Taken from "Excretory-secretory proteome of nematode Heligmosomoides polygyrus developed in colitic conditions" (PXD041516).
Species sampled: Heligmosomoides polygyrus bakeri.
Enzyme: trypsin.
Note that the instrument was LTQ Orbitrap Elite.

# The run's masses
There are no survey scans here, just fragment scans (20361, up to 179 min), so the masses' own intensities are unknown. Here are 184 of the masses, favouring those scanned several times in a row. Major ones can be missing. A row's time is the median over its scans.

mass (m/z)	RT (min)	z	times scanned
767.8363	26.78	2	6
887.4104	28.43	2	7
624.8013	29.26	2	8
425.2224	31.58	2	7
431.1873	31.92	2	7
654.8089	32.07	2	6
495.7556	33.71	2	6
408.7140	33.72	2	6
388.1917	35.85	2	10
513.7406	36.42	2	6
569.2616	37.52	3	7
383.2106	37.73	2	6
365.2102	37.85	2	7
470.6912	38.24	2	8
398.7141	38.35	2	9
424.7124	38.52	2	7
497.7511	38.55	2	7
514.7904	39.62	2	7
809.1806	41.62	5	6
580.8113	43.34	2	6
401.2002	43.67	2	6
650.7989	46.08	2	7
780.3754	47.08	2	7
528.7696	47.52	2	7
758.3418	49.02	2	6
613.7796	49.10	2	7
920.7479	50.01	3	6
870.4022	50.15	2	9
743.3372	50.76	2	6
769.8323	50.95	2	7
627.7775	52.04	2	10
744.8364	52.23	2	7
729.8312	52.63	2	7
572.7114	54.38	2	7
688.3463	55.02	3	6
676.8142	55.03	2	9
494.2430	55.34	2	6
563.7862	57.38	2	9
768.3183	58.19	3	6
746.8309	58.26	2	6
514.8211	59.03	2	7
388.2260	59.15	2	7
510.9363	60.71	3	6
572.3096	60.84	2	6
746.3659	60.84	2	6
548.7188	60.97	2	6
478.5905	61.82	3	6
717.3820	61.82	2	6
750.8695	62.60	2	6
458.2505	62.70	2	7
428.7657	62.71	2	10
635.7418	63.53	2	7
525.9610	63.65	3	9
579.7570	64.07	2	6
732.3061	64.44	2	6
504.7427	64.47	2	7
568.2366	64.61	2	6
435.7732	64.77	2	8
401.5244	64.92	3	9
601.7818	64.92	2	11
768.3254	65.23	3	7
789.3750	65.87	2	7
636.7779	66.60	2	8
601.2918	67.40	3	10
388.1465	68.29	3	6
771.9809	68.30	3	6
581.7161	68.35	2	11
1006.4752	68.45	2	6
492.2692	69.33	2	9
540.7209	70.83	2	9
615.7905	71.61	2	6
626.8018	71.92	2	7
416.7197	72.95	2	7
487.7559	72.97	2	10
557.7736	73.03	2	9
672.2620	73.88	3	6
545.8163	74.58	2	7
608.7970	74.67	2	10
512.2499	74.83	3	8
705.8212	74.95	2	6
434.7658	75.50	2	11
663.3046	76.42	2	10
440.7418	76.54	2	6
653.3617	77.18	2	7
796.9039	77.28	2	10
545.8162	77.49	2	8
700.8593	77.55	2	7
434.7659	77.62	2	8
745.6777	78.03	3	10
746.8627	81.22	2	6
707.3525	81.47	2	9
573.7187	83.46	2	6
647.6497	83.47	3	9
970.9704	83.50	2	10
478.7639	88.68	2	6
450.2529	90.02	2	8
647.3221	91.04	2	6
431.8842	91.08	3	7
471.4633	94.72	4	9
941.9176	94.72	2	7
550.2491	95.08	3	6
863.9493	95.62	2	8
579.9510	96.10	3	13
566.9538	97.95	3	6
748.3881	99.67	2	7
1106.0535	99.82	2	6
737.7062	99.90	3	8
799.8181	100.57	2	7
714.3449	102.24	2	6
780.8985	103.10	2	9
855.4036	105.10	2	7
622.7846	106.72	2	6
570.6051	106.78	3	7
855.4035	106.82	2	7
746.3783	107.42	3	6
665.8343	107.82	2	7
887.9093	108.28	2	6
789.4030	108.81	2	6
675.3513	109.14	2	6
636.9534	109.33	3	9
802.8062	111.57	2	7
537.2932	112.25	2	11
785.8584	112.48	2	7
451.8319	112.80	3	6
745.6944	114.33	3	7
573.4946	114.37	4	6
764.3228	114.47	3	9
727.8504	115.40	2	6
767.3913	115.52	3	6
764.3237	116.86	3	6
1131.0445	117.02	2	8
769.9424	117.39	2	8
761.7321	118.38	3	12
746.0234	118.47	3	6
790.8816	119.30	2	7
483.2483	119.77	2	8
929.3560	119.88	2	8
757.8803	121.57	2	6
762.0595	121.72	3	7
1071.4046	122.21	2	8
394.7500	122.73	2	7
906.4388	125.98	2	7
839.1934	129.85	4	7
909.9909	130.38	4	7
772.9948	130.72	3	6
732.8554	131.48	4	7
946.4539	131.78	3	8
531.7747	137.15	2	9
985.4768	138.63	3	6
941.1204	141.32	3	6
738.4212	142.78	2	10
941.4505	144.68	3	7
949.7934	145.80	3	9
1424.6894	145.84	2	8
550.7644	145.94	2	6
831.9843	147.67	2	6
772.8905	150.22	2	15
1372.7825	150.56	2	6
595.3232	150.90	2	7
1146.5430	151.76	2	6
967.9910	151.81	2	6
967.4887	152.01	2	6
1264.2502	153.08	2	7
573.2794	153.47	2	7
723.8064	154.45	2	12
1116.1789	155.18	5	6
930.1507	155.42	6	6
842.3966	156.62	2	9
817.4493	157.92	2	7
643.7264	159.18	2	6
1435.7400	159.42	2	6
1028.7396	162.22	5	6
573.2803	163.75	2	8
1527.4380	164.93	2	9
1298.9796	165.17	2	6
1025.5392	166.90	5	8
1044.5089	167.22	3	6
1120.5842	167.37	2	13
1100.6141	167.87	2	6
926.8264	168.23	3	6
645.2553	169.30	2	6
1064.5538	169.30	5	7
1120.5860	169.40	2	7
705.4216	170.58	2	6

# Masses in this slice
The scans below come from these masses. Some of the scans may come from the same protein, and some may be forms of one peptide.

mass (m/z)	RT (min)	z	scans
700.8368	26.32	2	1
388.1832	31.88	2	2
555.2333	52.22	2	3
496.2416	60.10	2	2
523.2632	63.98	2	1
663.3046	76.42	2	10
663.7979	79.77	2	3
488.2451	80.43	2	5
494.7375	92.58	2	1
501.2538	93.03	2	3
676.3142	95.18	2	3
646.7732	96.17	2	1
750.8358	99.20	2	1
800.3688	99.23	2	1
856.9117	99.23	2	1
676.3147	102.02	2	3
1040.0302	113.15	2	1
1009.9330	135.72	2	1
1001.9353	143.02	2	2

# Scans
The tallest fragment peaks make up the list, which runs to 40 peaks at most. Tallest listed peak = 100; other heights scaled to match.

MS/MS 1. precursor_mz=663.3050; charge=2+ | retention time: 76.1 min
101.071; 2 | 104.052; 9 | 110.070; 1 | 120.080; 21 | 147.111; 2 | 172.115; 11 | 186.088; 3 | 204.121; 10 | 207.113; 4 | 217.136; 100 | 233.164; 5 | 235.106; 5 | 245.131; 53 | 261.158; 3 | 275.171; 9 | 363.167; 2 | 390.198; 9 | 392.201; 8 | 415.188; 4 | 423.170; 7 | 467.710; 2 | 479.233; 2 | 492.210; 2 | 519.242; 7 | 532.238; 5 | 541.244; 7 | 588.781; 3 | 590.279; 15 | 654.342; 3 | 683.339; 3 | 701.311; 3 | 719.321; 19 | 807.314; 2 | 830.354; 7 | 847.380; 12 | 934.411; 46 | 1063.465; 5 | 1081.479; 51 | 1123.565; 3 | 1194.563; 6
Interpretation: MLFSQEAEDAGK
Certainty: 99%
From: Venom allergen/ancylostoma secreted protein-like 7 isoform 3 (G4XWX6)
Annotated peaks: {"101.071": "imm. Q", "104.052": "imm. M", "120.080": "imm. F", "147.111": "y1", "207.113": "int(FS-CO)", "217.136": "a2", "233.164": "int(LF-CO)", "235.106": "int(FS)", "245.131": "b2", "261.158": "int(LF)", "275.171": "y3", "363.167": "int(FSQ)", "390.198": "y4", "392.201": "b3", "415.188": "y8-H2O++", "467.710": "y9++", "479.233": "b4", "492.210": "int(FSQE)", "519.242": "y5", "532.238": "y10-H2O++", "541.244": "y10++", "588.781": "y11-H2O++", "590.279": "y6", "701.311": "y7-H2O", "719.321": "y7", "830.354": "y8-NH3", "847.380": "y8", "934.411": "y9", "1063.465": "y10-H2O", "1081.479": "y10", "1194.563": "y11"}

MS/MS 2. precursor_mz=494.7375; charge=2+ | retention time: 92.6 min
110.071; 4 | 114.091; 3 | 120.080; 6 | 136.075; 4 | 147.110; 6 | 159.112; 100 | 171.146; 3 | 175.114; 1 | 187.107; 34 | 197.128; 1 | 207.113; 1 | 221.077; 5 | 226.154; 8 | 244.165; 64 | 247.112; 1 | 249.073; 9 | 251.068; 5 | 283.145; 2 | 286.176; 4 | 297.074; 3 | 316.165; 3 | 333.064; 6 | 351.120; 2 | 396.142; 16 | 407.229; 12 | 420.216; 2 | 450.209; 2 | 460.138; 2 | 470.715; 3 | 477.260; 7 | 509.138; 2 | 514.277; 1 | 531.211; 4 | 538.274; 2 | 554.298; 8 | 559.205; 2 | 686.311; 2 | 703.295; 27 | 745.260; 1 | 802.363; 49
Interpretation: SVVC(+45.99)FYPK
Certainty: 99%
From: Venom allergen/ancylostoma secreted protein-like 7 isoform 3 (G4XWX6)
Annotated peaks: {"120.080": "imm. F", "136.075": "imm. Y", "147.110": "y1", "159.112": "a2", "187.107": "b2", "221.077": "int(VC(+45.99)-CO)", "226.154": "y2-H2O", "244.165": "y2", "249.073": "int(VC(+45.99))", "286.176": "b3", "297.074": "int(C(+45.99)F)", "396.142": "int(VC(+45.99)F)", "407.229": "y3", "460.138": "int(C(+45.99)FY)", "554.298": "y4", "559.205": "int(VC(+45.99)FY)", "703.295": "y5", "802.363": "y6"}

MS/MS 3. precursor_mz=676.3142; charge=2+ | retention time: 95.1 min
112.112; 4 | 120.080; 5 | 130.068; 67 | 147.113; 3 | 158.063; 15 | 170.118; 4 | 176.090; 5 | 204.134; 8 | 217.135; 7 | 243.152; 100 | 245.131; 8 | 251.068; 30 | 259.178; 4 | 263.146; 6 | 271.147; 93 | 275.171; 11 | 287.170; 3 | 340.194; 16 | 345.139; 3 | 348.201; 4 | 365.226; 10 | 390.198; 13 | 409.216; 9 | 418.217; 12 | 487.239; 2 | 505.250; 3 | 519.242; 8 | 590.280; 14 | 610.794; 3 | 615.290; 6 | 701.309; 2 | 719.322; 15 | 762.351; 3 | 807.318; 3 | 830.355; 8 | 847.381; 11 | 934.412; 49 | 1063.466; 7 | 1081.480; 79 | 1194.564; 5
Compared with scan 1, the neutral mass is about 26.02 Da heavier. Recurring here: that scan's y4, y5, y6, y7, y8, y9, y10 and y11. Moved by the same mass: that scan's b2 to 271.147, b3 to 418.217, b4 to 505.250.
Interpretation: (+26.02)-MLFSQEAEDAGK
Certainty: 85%
From: Venom allergen/ancylostoma secreted protein-like 7 isoform 3 (G4XWX6)
Annotated peaks: {"120.080": "imm. F", "130.068": "a1", "147.113": "y1", "158.063": "b1", "204.134": "y2", "243.152": "a2", "271.147": "b2", "275.171": "y3", "345.139": "int(SQE)", "390.198": "y4", "418.217": "b3", "487.239": "b4-H2O", "505.250": "b4", "519.242": "y5", "590.280": "y6", "615.290": "b5-H2O", "701.309": "y7-H2O", "719.322": "y7", "762.351": "b6", "830.355": "y8-NH3", "847.381": "y8", "934.412": "y9", "1063.466": "y10-H2O", "1081.480": "y10", "1194.564": "y11"}

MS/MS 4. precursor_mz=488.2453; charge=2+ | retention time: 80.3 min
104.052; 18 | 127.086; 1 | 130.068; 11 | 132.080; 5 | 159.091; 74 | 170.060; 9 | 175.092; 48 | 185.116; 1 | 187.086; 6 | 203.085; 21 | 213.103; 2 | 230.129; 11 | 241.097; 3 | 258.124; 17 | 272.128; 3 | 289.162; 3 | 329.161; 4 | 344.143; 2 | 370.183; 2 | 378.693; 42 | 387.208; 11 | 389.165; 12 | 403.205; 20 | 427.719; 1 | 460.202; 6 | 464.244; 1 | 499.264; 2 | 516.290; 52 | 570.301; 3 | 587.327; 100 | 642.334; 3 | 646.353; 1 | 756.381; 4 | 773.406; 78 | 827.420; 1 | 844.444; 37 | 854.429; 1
Interpretation: MAWALNNR
Certainty: 99%
From: Venom allergen/ancylostoma secreted protein-like 7 isoform 3 (G4XWX6)
Annotated peaks: {"104.052": "imm. M", "159.091": "imm. W", "175.092": "a2", "203.085": "b2", "230.129": "int(AW-CO)", "258.124": "int(AW)", "289.162": "y2", "329.161": "int(AWA)", "378.693": "y6-NH3++", "387.208": "y6++", "389.165": "b3", "403.205": "y3", "460.202": "b4", "499.264": "y4-NH3", "516.290": "y4", "570.301": "y5-NH3", "587.327": "y5", "756.381": "y6-NH3", "773.406": "y6", "827.420": "y7-NH3", "844.444": "y7"}

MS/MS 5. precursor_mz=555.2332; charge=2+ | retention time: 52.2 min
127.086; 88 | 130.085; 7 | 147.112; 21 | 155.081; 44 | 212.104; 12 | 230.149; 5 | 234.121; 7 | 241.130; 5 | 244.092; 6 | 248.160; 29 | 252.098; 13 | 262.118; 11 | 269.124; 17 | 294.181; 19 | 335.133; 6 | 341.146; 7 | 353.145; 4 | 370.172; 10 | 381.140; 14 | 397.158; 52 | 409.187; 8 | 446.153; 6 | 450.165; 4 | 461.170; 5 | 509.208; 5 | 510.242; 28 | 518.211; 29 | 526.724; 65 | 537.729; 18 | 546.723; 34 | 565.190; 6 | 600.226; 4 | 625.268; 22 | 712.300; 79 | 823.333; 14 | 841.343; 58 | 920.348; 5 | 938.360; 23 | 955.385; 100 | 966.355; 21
Interpretation: GPNESDIC(+45.99)TK
Certainty: 99%
From: Venom allergen/ancylostoma secreted protein-like 7 isoform 3 (G4XWX6)
Annotated peaks: {"127.086": "a2", "130.085": "y1-NH3", "147.112": "y1", "155.081": "b2", "212.104": "int(PN)", "230.149": "y2-H2O", "241.130": "a3", "244.092": "int(NE)", "248.160": "y2", "252.098": "b3-NH3", "269.124": "b3", "341.146": "int(PNE)", "381.140": "b4-NH3", "397.158": "y3", "446.153": "int(NESD)", "510.242": "y4", "518.211": "y9-NH3++", "526.724": "y9++", "546.723": "precursor-NH3++", "600.226": "b6", "625.268": "y5", "712.300": "y6", "823.333": "y7-H2O", "841.343": "y7", "938.360": "y8-NH3", "955.385": "y8"}

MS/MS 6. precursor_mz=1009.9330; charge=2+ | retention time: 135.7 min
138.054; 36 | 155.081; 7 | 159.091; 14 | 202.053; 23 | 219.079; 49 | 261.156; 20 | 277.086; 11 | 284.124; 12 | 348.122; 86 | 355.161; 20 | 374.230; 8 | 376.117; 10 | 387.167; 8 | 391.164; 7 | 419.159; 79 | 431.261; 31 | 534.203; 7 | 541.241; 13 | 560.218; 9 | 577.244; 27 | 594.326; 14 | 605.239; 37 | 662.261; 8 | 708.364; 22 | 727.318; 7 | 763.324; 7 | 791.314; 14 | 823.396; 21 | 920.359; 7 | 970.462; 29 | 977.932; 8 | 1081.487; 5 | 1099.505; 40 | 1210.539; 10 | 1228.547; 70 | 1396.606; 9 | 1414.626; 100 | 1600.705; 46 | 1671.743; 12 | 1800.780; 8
Interpretation: AM(+15.99)EAWWEEFDNYGLNK
Certainty: 99%
From: Venom allergen/ancylostoma secreted protein-like 7 isoform 3 (G4XWX6)
Annotated peaks: {"155.081": "b2-CH4SO", "159.091": "imm. W", "219.079": "b2", "261.156": "y2", "277.086": "int(M(+15.99)E)", "284.124": "b3-CH4SO", "348.122": "b3", "355.161": "b4-CH4SO", "387.167": "int(EAW)", "391.164": "a4", "419.159": "b4", "431.261": "y4", "534.203": "int(M(+15.99)EAW)", "541.241": "b5-CH4SO", "577.244": "a5", "594.326": "y5", "605.239": "b5", "708.364": "y6", "727.318": "b6-CH4SO", "763.324": "a6", "791.314": "b6", "823.396": "y7", "920.359": "b7", "970.462": "y8", "977.932": "precursor-CH4SO++", "1081.487": "y9-H2O", "1099.505": "y9", "1210.539": "y10-H2O", "1228.547": "y10", "1396.606": "y11-H2O", "1414.626": "y11", "1600.705": "y12", "1671.743": "y13", "1800.780": "y14"}

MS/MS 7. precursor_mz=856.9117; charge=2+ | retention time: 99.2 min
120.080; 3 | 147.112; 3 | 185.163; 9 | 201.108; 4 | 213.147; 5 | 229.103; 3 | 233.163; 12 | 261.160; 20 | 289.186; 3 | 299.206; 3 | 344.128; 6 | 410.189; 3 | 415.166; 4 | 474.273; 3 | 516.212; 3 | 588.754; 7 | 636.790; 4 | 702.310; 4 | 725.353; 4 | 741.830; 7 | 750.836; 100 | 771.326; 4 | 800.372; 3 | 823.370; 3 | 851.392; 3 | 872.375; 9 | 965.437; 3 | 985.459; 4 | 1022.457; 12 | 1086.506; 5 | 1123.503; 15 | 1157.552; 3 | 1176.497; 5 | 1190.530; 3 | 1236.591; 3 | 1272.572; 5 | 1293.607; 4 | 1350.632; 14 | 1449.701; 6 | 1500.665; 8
Interpretation: LVPMDATITHDDDAAK
Certainty: 99%
From: Venom allergen/ancylostoma secreted protein-like 7 isoform 3 (G4XWX6)
Annotated peaks: {"147.112": "y1", "185.163": "a2", "289.186": "y3", "344.128": "int(PMD)", "415.166": "int(PMDA)", "516.212": "int(PMDAT)", "636.790": "y12++", "702.310": "y13++", "741.830": "y14-H2O++", "750.836": "y14++", "771.326": "y7", "800.372": "y15++", "872.375": "y8", "985.459": "y9", "1086.506": "y10", "1157.552": "y11", "1272.572": "y12", "1500.665": "y14"}

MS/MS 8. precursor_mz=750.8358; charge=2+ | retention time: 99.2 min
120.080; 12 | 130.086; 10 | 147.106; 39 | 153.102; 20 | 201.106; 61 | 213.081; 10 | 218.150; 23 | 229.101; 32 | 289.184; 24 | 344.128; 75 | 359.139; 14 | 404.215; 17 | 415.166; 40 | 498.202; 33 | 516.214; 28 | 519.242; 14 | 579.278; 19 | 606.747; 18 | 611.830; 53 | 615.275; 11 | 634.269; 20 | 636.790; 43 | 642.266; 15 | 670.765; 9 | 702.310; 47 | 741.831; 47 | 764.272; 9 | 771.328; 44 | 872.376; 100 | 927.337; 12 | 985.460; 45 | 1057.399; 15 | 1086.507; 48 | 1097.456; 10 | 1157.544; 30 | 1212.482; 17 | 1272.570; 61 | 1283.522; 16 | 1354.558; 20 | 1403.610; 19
Relative to scan 7, this peptide measures about 212.15 Da lighter. Shared peaks include scan 7's y7, y8, y9, y10, y11, y12, y12++ and y13++.
Interpretation: PMDATITHDDDAAK
Certainty: 99%
From: Venom allergen/ancylostoma secreted protein-like 7 isoform 3 (G4XWX6)
Annotated peaks: {"130.086": "y1-NH3", "201.106": "a2", "218.150": "y2", "229.101": "b2", "289.184": "y3", "344.128": "b3", "404.215": "y4", "415.166": "b4", "498.202": "b5-H2O", "516.214": "b5", "519.242": "y5", "579.278": "y11++", "606.747": "b11++", "634.269": "y6", "636.790": "y12++", "642.266": "b12++", "702.310": "y13++", "741.831": "precursor-H2O++", "771.328": "y7", "872.376": "y8", "985.460": "y9", "1086.507": "y10", "1097.456": "b10", "1157.544": "y11", "1212.482": "b11", "1272.570": "y12", "1283.522": "b12", "1354.558": "b13", "1403.610": "y13"}

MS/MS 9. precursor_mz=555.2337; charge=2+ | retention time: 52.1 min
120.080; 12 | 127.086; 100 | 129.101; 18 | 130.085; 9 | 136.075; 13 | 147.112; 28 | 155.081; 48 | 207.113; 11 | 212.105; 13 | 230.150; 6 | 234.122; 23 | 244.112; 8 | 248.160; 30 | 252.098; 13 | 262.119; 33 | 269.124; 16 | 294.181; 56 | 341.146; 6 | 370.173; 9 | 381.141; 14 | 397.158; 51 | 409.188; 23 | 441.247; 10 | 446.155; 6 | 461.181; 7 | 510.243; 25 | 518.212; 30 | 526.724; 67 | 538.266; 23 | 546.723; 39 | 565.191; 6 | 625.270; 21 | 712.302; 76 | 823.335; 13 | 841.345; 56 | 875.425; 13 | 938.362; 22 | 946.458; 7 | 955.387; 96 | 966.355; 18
Same precursor as scan 5 and at about the same time. Recurring here: that scan's y2, y3, y4, y5, y6, y7, y8 and y9++.
Interpretation: GPNESDIC(+45.99)TK
Certainty: 99%
From: Venom allergen/ancylostoma secreted protein-like 7 isoform 3 (G4XWX6)
Annotated peaks: {"127.086": "a2", "129.101": "y1-H2O", "130.085": "y1-NH3", "147.112": "y1", "155.081": "b2", "212.105": "int(PN)", "230.150": "y2-H2O", "248.160": "y2", "252.098": "b3-NH3", "269.124": "b3", "341.146": "int(PNE)", "381.141": "b4-NH3", "397.158": "y3", "446.155": "int(NESD)", "510.243": "y4", "518.212": "y9-NH3++", "526.724": "y9++", "546.723": "precursor-NH3++", "625.270": "y5", "712.302": "y6", "823.335": "y7-H2O", "841.345": "y7", "938.362": "y8-NH3", "955.387": "y8"}

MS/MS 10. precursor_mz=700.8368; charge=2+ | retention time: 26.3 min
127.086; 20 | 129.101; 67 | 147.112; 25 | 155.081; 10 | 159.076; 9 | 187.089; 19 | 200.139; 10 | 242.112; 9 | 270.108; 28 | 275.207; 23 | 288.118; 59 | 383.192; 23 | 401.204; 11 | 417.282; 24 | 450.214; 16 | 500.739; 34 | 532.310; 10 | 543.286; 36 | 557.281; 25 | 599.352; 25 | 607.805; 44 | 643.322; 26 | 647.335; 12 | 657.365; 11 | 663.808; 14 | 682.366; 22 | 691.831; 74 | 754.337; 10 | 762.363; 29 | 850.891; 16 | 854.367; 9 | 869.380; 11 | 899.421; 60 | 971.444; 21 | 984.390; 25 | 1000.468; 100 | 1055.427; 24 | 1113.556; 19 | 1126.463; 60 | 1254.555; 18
Interpretation: DATITHDDDAAKK
Certainty: 99%
From: Venom allergen/ancylostoma secreted protein-like 7 isoform 3 (G4XWX6)
Annotated peaks: {"129.101": "y1-H2O", "147.112": "y1", "159.076": "a2", "200.139": "int(AK)", "270.108": "b3-H2O", "275.207": "y2", "288.118": "b3", "383.192": "b4-H2O", "401.204": "b4", "417.282": "y4", "450.214": "y8++", "500.739": "y9++", "532.310": "y5", "557.281": "y10++", "607.805": "y11++", "643.322": "y12++", "647.335": "y6", "691.831": "precursor-H2O++", "754.337": "b7", "762.363": "y7", "899.421": "y8", "984.390": "b9", "1000.468": "y9", "1055.427": "b10", "1113.556": "y10", "1126.463": "b11", "1254.555": "b12"}

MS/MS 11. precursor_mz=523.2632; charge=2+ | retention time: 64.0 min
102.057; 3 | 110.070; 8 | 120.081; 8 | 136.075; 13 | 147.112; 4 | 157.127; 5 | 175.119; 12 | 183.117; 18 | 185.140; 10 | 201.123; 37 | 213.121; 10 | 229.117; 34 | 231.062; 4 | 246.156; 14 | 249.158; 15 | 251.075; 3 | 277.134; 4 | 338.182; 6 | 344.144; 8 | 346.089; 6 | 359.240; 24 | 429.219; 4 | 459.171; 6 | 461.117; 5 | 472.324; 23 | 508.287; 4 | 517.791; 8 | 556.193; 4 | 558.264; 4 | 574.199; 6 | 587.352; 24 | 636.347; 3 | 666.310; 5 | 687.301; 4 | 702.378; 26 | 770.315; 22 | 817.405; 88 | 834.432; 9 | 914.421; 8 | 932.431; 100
Interpretation: LDDDDIIAR
Certainty: 99%
From: Secreted protein (HPBE_LOCUS25319, A0A183GRK2)
Annotated peaks: {"175.119": "y1", "201.123": "a2", "229.117": "b2", "231.062": "int(DD)", "246.156": "y2", "344.144": "b3", "346.089": "int(DDD)", "359.240": "y3", "459.171": "b4", "461.117": "int(DDDD)", "472.324": "y4", "556.193": "b5-H2O", "574.199": "b5", "587.352": "y5", "702.378": "y6", "817.405": "y7", "914.421": "y8-H2O", "932.431": "y8"}

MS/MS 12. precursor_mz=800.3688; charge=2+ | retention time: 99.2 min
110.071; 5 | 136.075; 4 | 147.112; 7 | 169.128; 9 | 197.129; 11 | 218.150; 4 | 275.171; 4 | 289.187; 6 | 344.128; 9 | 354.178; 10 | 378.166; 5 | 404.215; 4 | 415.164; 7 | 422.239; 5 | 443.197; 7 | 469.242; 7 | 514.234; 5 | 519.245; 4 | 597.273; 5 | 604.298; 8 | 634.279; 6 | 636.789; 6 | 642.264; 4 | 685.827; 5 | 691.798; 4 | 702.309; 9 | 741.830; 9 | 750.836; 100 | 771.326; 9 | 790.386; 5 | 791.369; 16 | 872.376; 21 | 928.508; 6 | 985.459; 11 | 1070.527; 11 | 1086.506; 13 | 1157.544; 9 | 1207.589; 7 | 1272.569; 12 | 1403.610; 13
Relative to scan 8, the neutral mass is about 99.07 Da heavier. Shared peaks include scan 8's y8, y9, y10, y11, y12, y12++, y13 and y13++. Shifted by that mass, divided by the ion's charge: scan 8's b3 to 443.197 (b4 here), b4 to 514.234 (b5 here), b12++ to 691.798 (b13++ here).
Interpretation: VPMDATITHDDDAAK
Certainty: 99%
From: Venom allergen/ancylostoma secreted protein-like 7 isoform 3 (G4XWX6)
Annotated peaks: {"110.071": "imm. H", "147.112": "y1", "197.129": "b2", "218.150": "y2", "289.187": "y3", "344.128": "int(PMD)", "404.215": "y4", "415.164": "int(PMDA)", "443.197": "b4", "514.234": "b5", "519.245": "y5", "597.273": "b6-H2O", "636.789": "y12++", "691.798": "b13++", "702.309": "y13++", "741.830": "y14-H2O++", "750.836": "y14++", "771.326": "y7", "791.369": "precursor-H2O++", "872.376": "y8", "985.459": "y9", "1086.506": "y10", "1157.544": "y11", "1272.569": "y12", "1403.610": "y13"}

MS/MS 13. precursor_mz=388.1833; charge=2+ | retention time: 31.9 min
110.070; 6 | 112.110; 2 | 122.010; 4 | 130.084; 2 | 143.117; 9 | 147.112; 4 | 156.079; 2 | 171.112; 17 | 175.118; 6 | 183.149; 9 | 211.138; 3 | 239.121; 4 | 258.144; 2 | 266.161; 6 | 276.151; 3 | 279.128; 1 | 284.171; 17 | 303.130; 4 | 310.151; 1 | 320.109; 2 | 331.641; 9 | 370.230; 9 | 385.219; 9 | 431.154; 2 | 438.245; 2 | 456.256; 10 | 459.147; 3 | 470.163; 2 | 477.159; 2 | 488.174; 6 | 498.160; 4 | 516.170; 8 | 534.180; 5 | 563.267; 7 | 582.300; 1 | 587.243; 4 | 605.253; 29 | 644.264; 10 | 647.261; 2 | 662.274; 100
Interpretation: LGC(+45.99)ATHK
Certainty: 99%
From: Venom allergen/ancylostoma secreted protein-like 7 isoform 3 (G4XWX6)
Annotated peaks: {"110.070": "imm. H", "130.084": "y1-NH3", "143.117": "a2", "147.112": "y1", "171.112": "b2", "266.161": "y2-H2O", "284.171": "y2", "303.130": "y5++", "310.151": "int(ATH)", "320.109": "b3", "331.641": "y6++", "385.219": "y3", "438.245": "y4-H2O", "456.256": "y4", "459.147": "int(C(+45.99)ATH)", "587.243": "y5-H2O", "605.253": "y5", "644.264": "y6-H2O", "662.274": "y6"}

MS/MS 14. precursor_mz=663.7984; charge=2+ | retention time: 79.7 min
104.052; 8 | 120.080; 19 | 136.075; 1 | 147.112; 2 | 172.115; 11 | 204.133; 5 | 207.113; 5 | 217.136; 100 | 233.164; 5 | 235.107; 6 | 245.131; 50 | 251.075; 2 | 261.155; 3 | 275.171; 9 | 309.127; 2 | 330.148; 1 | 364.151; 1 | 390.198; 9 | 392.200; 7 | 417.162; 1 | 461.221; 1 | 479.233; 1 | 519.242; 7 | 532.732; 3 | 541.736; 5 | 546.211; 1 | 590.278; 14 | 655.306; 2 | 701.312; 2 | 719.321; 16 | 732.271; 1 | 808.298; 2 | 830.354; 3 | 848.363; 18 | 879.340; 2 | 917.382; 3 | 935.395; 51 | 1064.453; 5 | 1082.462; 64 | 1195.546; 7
Relative to scan 1, the neutral mass is about 0.99 Da heavier. Shared peaks include that scan's b3, b4, y1, y3, y4, y5, y6 and y7. Moved by the same mass, divided by the ion's charge: scan 1's y8 to 848.363, y9 to 935.395, y10 to 1082.462, y10++ to 541.736, y11 to 1195.546.
Interpretation: MLFSQ(+0.98)EAEDAGK
Certainty: 99%
From: Venom allergen/ancylostoma secreted protein-like 7 isoform 3 (G4XWX6)
Annotated peaks: {"104.052": "imm. M", "120.080": "imm. F", "147.112": "y1", "204.133": "y2", "207.113": "int(FS-CO)", "217.136": "a2", "235.107": "int(FS)", "245.131": "b2", "275.171": "y3", "364.151": "int(FSQ(+0.98))", "390.198": "y4", "392.200": "b3", "417.162": "int(SQ(+0.98)EA)", "461.221": "b4-H2O", "479.233": "b4", "519.242": "y5", "532.732": "y10-H2O++", "541.736": "y10++", "590.278": "y6", "701.312": "y7-H2O", "719.321": "y7", "830.354": "y8-H2O", "848.363": "y8", "917.382": "y9-H2O", "935.395": "y9", "1064.453": "y10-H2O", "1082.462": "y10", "1195.546": "y11"}

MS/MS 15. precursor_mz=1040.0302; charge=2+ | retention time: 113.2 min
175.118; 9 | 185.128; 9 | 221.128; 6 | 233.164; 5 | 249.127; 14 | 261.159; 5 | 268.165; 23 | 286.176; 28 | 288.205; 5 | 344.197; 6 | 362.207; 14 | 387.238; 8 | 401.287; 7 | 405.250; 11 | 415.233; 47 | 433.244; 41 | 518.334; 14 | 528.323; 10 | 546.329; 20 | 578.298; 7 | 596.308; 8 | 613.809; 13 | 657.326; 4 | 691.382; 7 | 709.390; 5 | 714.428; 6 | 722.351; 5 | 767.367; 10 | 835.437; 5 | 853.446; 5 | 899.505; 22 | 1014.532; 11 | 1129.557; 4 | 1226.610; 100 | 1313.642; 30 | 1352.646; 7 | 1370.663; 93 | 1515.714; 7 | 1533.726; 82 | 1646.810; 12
Interpretation: ALTFIYGSPDDGQNAQLIR
Certainty: 99%
From: Secreted protein (HPBE_LOCUS25319, A0A183GRK2)
Annotated peaks: {"175.118": "y1", "185.128": "b2", "233.164": "int(FI-CO)", "261.159": "int(FI)", "268.165": "b3-H2O", "286.176": "b3", "288.205": "y2", "344.197": "int(LTF-H2O)", "362.207": "int(LTF)", "401.287": "y3", "405.250": "a4", "415.233": "b4-H2O", "433.244": "b4", "518.334": "a5", "528.323": "b5-H2O", "546.329": "b5", "613.809": "y11++", "657.326": "y12++", "691.382": "b6-H2O", "709.390": "b6", "714.428": "y6", "767.367": "y14++", "835.437": "b8-H2O", "853.446": "b8", "899.505": "y8", "1014.532": "y9", "1129.557": "y10", "1226.610": "y11", "1313.642": "y12", "1352.646": "y13-H2O", "1370.663": "y13", "1515.714": "y14-H2O", "1533.726": "y14", "1646.810": "y15"}

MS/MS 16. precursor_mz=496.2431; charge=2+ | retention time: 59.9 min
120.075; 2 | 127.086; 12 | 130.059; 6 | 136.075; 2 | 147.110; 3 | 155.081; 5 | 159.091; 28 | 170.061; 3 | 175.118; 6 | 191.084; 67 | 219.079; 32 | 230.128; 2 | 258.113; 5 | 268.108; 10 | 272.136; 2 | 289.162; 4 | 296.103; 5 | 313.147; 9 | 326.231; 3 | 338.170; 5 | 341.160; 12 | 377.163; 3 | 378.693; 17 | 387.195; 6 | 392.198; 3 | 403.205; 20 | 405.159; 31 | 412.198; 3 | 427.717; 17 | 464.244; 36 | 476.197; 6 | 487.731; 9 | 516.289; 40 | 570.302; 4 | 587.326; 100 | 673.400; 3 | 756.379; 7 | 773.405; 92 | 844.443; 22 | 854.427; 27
Relative to scan 4, this peptide measures about 16.00 Da heavier. The peaks in common include scan 4's y2, y3, y4, y5, y6 and y7. Moved by the same mass: scan 4's b2 to 219.079, b3 to 405.159, b4 to 476.197.
Interpretation: M(+15.99)AWALNNR
Certainty: 99%
From: Venom allergen/ancylostoma secreted protein-like 7 isoform 3 (G4XWX6)
Annotated peaks: {"155.081": "b2-CH4SO", "159.091": "imm. W", "175.118": "y1", "191.084": "a2", "219.079": "b2", "272.136": "y2-NH3", "289.162": "y2", "341.160": "b3-CH4SO", "377.163": "a3", "378.693": "y6-NH3++", "403.205": "y3", "405.159": "b3", "412.198": "b4-CH4SO", "464.244": "precursor-CH4SO++", "476.197": "b4", "487.731": "precursor-NH3++", "516.289": "y4", "570.302": "y5-NH3", "587.326": "y5", "756.379": "y6-NH3", "773.405": "y6", "844.443": "y7"}

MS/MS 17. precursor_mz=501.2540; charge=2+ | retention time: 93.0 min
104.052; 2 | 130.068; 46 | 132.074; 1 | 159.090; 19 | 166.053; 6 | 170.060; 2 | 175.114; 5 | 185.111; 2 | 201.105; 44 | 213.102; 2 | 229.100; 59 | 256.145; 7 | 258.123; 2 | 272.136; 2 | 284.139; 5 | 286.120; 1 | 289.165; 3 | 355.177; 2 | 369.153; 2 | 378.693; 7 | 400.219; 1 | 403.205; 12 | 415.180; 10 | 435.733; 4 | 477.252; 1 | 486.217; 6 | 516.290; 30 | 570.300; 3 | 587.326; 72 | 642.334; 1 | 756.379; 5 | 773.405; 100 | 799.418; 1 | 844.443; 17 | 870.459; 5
Against scan 4, this peptide measures about 26.02 Da heavier. Recurring here: scan 4's y2, y3, y4, y5, y6 and y7. Moved by the same mass: scan 4's b2 to 229.100, b3 to 415.180, b4 to 486.217.
Interpretation: (+26.02)-MAWALNNR
Certainty: 80%
From: Venom allergen/ancylostoma secreted protein-like 7 isoform 3 (G4XWX6), if the peptide is right
Annotated peaks: {"104.052": "imm. M", "130.068": "a1", "159.090": "imm. W", "201.105": "a2", "229.100": "b2", "258.123": "int(AW)", "272.136": "y2-NH3", "289.165": "y2", "378.693": "y6-NH3++", "403.205": "y3", "415.180": "b3", "486.217": "b4", "516.290": "y4", "570.300": "y5-NH3", "587.326": "y5", "756.379": "y6-NH3", "773.405": "y6", "844.443": "y7"}

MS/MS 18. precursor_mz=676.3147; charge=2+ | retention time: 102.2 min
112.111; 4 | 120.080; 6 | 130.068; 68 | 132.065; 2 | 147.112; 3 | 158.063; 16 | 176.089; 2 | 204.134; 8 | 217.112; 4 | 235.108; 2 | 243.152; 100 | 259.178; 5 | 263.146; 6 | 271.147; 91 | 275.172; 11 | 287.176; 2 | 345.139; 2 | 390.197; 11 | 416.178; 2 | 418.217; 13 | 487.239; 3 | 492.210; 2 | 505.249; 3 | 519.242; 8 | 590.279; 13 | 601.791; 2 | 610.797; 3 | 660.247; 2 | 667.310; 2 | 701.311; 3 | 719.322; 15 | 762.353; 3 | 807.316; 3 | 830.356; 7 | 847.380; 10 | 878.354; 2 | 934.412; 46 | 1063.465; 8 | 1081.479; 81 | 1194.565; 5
Same precursor as scan 3, but 7 min later. The peaks in common include that scan's y4, y5, y6, y7, y8, y9, y10 and y11.
Interpretation: (+26.02)-MLFSQEAEDAGK
Certainty: 85%
From: Venom allergen/ancylostoma secreted protein-like 7 isoform 3 (G4XWX6)
Annotated peaks: {"120.080": "imm. F", "130.068": "a1", "147.112": "y1", "158.063": "b1", "204.134": "y2", "235.108": "int(FS)", "243.152": "a2", "271.147": "b2", "275.172": "y3", "345.139": "int(SQE)", "390.197": "y4", "416.178": "int(SQEA)", "418.217": "b3", "487.239": "b4-H2O", "492.210": "int(FSQE)", "505.249": "b4", "519.242": "y5", "590.279": "y6", "667.310": "precursor-H2O++", "701.311": "y7-H2O", "719.322": "y7", "762.353": "b6", "830.356": "y8-NH3", "847.380": "y8", "934.412": "y9", "1063.465": "y10-H2O", "1081.479": "y10", "1194.565": "y11"}

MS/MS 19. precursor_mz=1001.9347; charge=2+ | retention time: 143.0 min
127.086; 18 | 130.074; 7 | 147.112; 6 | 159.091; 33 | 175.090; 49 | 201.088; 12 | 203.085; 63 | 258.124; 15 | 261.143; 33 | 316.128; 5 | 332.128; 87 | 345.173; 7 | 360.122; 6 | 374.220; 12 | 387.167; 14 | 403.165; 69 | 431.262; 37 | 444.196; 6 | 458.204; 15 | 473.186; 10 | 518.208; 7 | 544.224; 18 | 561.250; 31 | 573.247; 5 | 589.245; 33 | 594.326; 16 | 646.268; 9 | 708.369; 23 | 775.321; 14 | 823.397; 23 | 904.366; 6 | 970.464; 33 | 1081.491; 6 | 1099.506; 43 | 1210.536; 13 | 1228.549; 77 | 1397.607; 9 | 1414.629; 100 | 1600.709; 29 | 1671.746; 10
Relative to scan 6, this peptide measures about 16.00 Da lighter. The peaks in common include that scan's y6, y7, y8, y9, y10, y11, y12 and y13. Shifted by that mass: scan 6's b2 to 203.085, b3 to 332.128, b4 to 403.165, b5 to 589.245, b6 to 775.321.
Interpretation: AMEAWWEEFDNYGLNK
Certainty: 99%
From: Venom allergen/ancylostoma secreted protein-like 7 isoform 3 (G4XWX6)
Annotated peaks: {"147.112": "y1", "159.091": "imm. W", "175.090": "a2", "201.088": "int(EA)", "203.085": "b2", "258.124": "int(AW)", "316.128": "int(WE)", "332.128": "b3", "387.167": "int(EAW)", "403.165": "b4", "431.262": "y4", "518.208": "int(MEAW)", "561.250": "a5", "573.247": "int(EAWW)", "589.245": "b5", "594.326": "y5", "708.369": "y6", "775.321": "b6", "823.397": "y7", "904.366": "b7", "970.464": "y8", "1081.491": "y9-H2O", "1099.506": "y9", "1210.536": "y10-H2O", "1228.549": "y10", "1397.607": "y11-NH3", "1414.629": "y11", "1600.709": "y12", "1671.746": "y13"}

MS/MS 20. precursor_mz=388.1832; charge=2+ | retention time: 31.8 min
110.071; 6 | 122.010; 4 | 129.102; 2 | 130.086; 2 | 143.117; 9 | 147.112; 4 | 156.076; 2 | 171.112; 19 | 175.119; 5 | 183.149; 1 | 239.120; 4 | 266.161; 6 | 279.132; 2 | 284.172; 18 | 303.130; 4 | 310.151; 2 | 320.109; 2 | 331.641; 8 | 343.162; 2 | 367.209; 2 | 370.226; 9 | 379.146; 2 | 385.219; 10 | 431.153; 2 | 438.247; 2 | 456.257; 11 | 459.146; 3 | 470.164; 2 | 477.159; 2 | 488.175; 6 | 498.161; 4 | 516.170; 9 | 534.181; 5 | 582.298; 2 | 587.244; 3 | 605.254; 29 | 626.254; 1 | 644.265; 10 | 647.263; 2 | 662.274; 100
The same precursor as scan 13 and at about the same time. Recurring here: scan 13's y1, y2, y3, y4, y5, y5++, y6 and y6++.
Interpretation: LGC(+45.99)ATHK
Certainty: 99%
From: Venom allergen/ancylostoma secreted protein-like 7 isoform 3 (G4XWX6)
Annotated peaks: {"110.071": "imm. H", "129.102": "y1-H2O", "130.086": "y1-NH3", "143.117": "a2", "147.112": "y1", "171.112": "b2", "266.161": "y2-H2O", "284.172": "y2", "303.130": "y5++", "310.151": "int(ATH)", "320.109": "b3", "331.641": "y6++", "367.209": "y3-H2O", "385.219": "y3", "438.247": "y4-H2O", "456.257": "y4", "459.146": "int(C(+45.99)ATH)", "587.244": "y5-H2O", "605.254": "y5", "644.265": "y6-H2O", "662.274": "y6"}

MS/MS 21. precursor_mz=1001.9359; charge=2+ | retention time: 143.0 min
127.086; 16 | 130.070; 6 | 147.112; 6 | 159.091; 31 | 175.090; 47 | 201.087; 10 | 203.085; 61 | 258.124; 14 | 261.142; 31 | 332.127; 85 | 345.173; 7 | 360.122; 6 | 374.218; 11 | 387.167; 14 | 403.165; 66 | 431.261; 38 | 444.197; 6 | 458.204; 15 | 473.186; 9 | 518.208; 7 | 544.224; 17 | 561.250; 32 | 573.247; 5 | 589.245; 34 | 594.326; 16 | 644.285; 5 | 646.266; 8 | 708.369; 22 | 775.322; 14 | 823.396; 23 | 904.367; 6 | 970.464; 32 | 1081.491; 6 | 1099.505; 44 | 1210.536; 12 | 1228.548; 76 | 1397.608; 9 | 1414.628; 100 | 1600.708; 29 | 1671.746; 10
Same precursor as scan 19 and at about the same time. Shared peaks include that scan's y6, y7, y8, y9, y10, y11, y12 and y13.
Interpretation: AMEAWWEEFDNYGLNK
Certainty: 99%
From: Venom allergen/ancylostoma secreted protein-like 7 isoform 3 (G4XWX6)
Annotated peaks: {"147.112": "y1", "159.091": "imm. W", "175.090": "a2", "201.087": "int(EA)", "203.085": "b2", "258.124": "int(AW)", "332.127": "b3", "387.167": "int(EAW)", "403.165": "b4", "431.261": "y4", "518.208": "int(MEAW)", "561.250": "a5", "573.247": "int(EAWW)", "589.245": "b5", "594.326": "y5", "708.369": "y6", "775.322": "b6", "823.396": "y7", "904.367": "b7", "970.464": "y8", "1081.491": "y9-H2O", "1099.505": "y9", "1210.536": "y10-H2O", "1228.548": "y10", "1397.608": "y11-NH3", "1414.628": "y11", "1600.708": "y12", "1671.746": "y13"}

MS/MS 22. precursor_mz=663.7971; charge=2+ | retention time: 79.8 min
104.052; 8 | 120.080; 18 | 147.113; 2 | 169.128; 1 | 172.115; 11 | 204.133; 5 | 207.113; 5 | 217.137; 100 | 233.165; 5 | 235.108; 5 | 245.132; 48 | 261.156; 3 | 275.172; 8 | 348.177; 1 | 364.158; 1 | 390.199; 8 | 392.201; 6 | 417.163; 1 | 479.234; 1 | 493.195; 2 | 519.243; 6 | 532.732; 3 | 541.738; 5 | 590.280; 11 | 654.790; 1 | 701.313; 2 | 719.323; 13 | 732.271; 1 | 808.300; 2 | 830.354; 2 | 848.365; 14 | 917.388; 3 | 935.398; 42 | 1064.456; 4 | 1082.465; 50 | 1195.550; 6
The same precursor as scan 14 and at about the same time. The peaks in common include that scan's y5, y6, y7, y8, y9, y10, y10++ and y11.
Interpretation: MLFSQ(+0.98)EAEDAGK
Certainty: 99%
From: Venom allergen/ancylostoma secreted protein-like 7 isoform 3 (G4XWX6)
Annotated peaks: {"104.052": "imm. M", "120.080": "imm. F", "147.113": "y1", "204.133": "y2", "207.113": "int(FS-CO)", "217.137": "a2", "235.108": "int(FS)", "245.132": "b2", "275.172": "y3", "390.199": "y4", "392.201": "b3", "417.163": "int(SQ(+0.98)EA)", "479.234": "b4", "493.195": "int(FSQ(+0.98)E)", "519.243": "y5", "532.732": "y10-H2O++", "541.738": "y10++", "590.280": "y6", "654.790": "precursor-H2O++", "701.313": "y7-H2O", "719.323": "y7", "830.354": "y8-H2O", "848.365": "y8", "917.388": "y9-H2O", "935.398": "y9", "1064.456": "y10-H2O", "1082.465": "y10", "1195.550": "y11"}

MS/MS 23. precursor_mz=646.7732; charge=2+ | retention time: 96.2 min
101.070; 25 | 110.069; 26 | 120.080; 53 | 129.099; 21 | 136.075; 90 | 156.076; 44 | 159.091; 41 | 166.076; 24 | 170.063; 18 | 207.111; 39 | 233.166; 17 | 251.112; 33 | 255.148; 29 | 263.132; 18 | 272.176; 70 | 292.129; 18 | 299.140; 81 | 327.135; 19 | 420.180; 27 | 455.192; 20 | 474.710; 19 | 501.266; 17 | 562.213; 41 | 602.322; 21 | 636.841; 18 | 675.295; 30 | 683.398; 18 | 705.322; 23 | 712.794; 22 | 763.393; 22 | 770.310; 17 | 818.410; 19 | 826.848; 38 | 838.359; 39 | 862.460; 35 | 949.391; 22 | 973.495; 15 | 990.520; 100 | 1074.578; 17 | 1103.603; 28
Interpretation: YYQYLGC(+45.99)TVH
Certainty: 99%
From: Secreted protein (HPBE_LOCUS25319, A0A183GRK2)
Annotated peaks: {"101.070": "imm. Q", "110.069": "imm. H", "136.075": "imm. Y", "156.076": "y1", "255.148": "y2", "299.140": "a2", "327.135": "b2", "455.192": "b3", "474.710": "y8-H2O++", "562.213": "y5", "675.295": "y6", "838.359": "y7", "949.391": "y8-NH3"}

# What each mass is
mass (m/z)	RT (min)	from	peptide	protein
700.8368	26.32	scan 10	DATITHDDDAAKK	Venom allergen/ancylostoma secreted protein-like 7 isoform 3 (G4XWX6)
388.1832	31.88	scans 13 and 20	LGC(+45.99)ATHK	Venom allergen/ancylostoma secreted protein-like 7 isoform 3 (G4XWX6)
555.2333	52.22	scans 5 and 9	GPNESDIC(+45.99)TK	Venom allergen/ancylostoma secreted protein-like 7 isoform 3 (G4XWX6)
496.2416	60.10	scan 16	M(+15.99)AWALNNR	Venom allergen/ancylostoma secreted protein-like 7 isoform 3 (G4XWX6)
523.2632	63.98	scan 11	LDDDDIIAR	Secreted protein (A0A183GRK2)
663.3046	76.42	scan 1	MLFSQEAEDAGK	Venom allergen/ancylostoma secreted protein-like 7 isoform 3 (G4XWX6)
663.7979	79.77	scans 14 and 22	MLFSQ(+0.98)EAEDAGK	Venom allergen/ancylostoma secreted protein-like 7 isoform 3 (G4XWX6)
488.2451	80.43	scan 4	MAWALNNR	Venom allergen/ancylostoma secreted protein-like 7 isoform 3 (G4XWX6)
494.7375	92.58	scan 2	SVVC(+45.99)FYPK	Venom allergen/ancylostoma secreted protein-like 7 isoform 3 (G4XWX6)
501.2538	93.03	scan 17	(+26.02)-MAWALNNR (uncertain)	Venom allergen/ancylostoma secreted protein-like 7 isoform 3 (G4XWX6), if the peptide is right
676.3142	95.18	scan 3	(+26.02)-MLFSQEAEDAGK	Venom allergen/ancylostoma secreted protein-like 7 isoform 3 (G4XWX6)
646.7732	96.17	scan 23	YYQYLGC(+45.99)TVH	Secreted protein (A0A183GRK2)
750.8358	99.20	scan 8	PMDATITHDDDAAK	Venom allergen/ancylostoma secreted protein-like 7 isoform 3 (G4XWX6)
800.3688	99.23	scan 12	VPMDATITHDDDAAK	Venom allergen/ancylostoma secreted protein-like 7 isoform 3 (G4XWX6)
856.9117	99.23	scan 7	LVPMDATITHDDDAAK	Venom allergen/ancylostoma secreted protein-like 7 isoform 3 (G4XWX6)
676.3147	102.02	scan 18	(+26.02)-MLFSQEAEDAGK	Venom allergen/ancylostoma secreted protein-like 7 isoform 3 (G4XWX6)
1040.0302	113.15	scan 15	ALTFIYGSPDDGQNAQLIR	Secreted protein (A0A183GRK2)
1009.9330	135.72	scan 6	AM(+15.99)EAWWEEFDNYGLNK	Venom allergen/ancylostoma secreted protein-like 7 isoform 3 (G4XWX6)
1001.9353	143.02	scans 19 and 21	AMEAWWEEFDNYGLNK	Venom allergen/ancylostoma secreted protein-like 7 isoform 3 (G4XWX6)

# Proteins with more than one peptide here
- Scans 1, 2, 3, 4, 5, 6, 7, 8, 9, 10, 12, 13, 14, 16, 18, 19, 20, 21 and 22: 10 peptides of Venom allergen/ancylostoma secreted protein-like 7 isoform 3 (G4XWX6). These scans cover residues 111-155, 162-176, 182-189 and 202-211 of its 235 residues. Scan 17 may belong here too.
- Scans 11, 15 and 23: 3 peptides of Secreted protein (HPBE_LOCUS25319, A0A183GRK2). These scans cover residues 54-62, 87-105 and 111-120 of its 128 residues.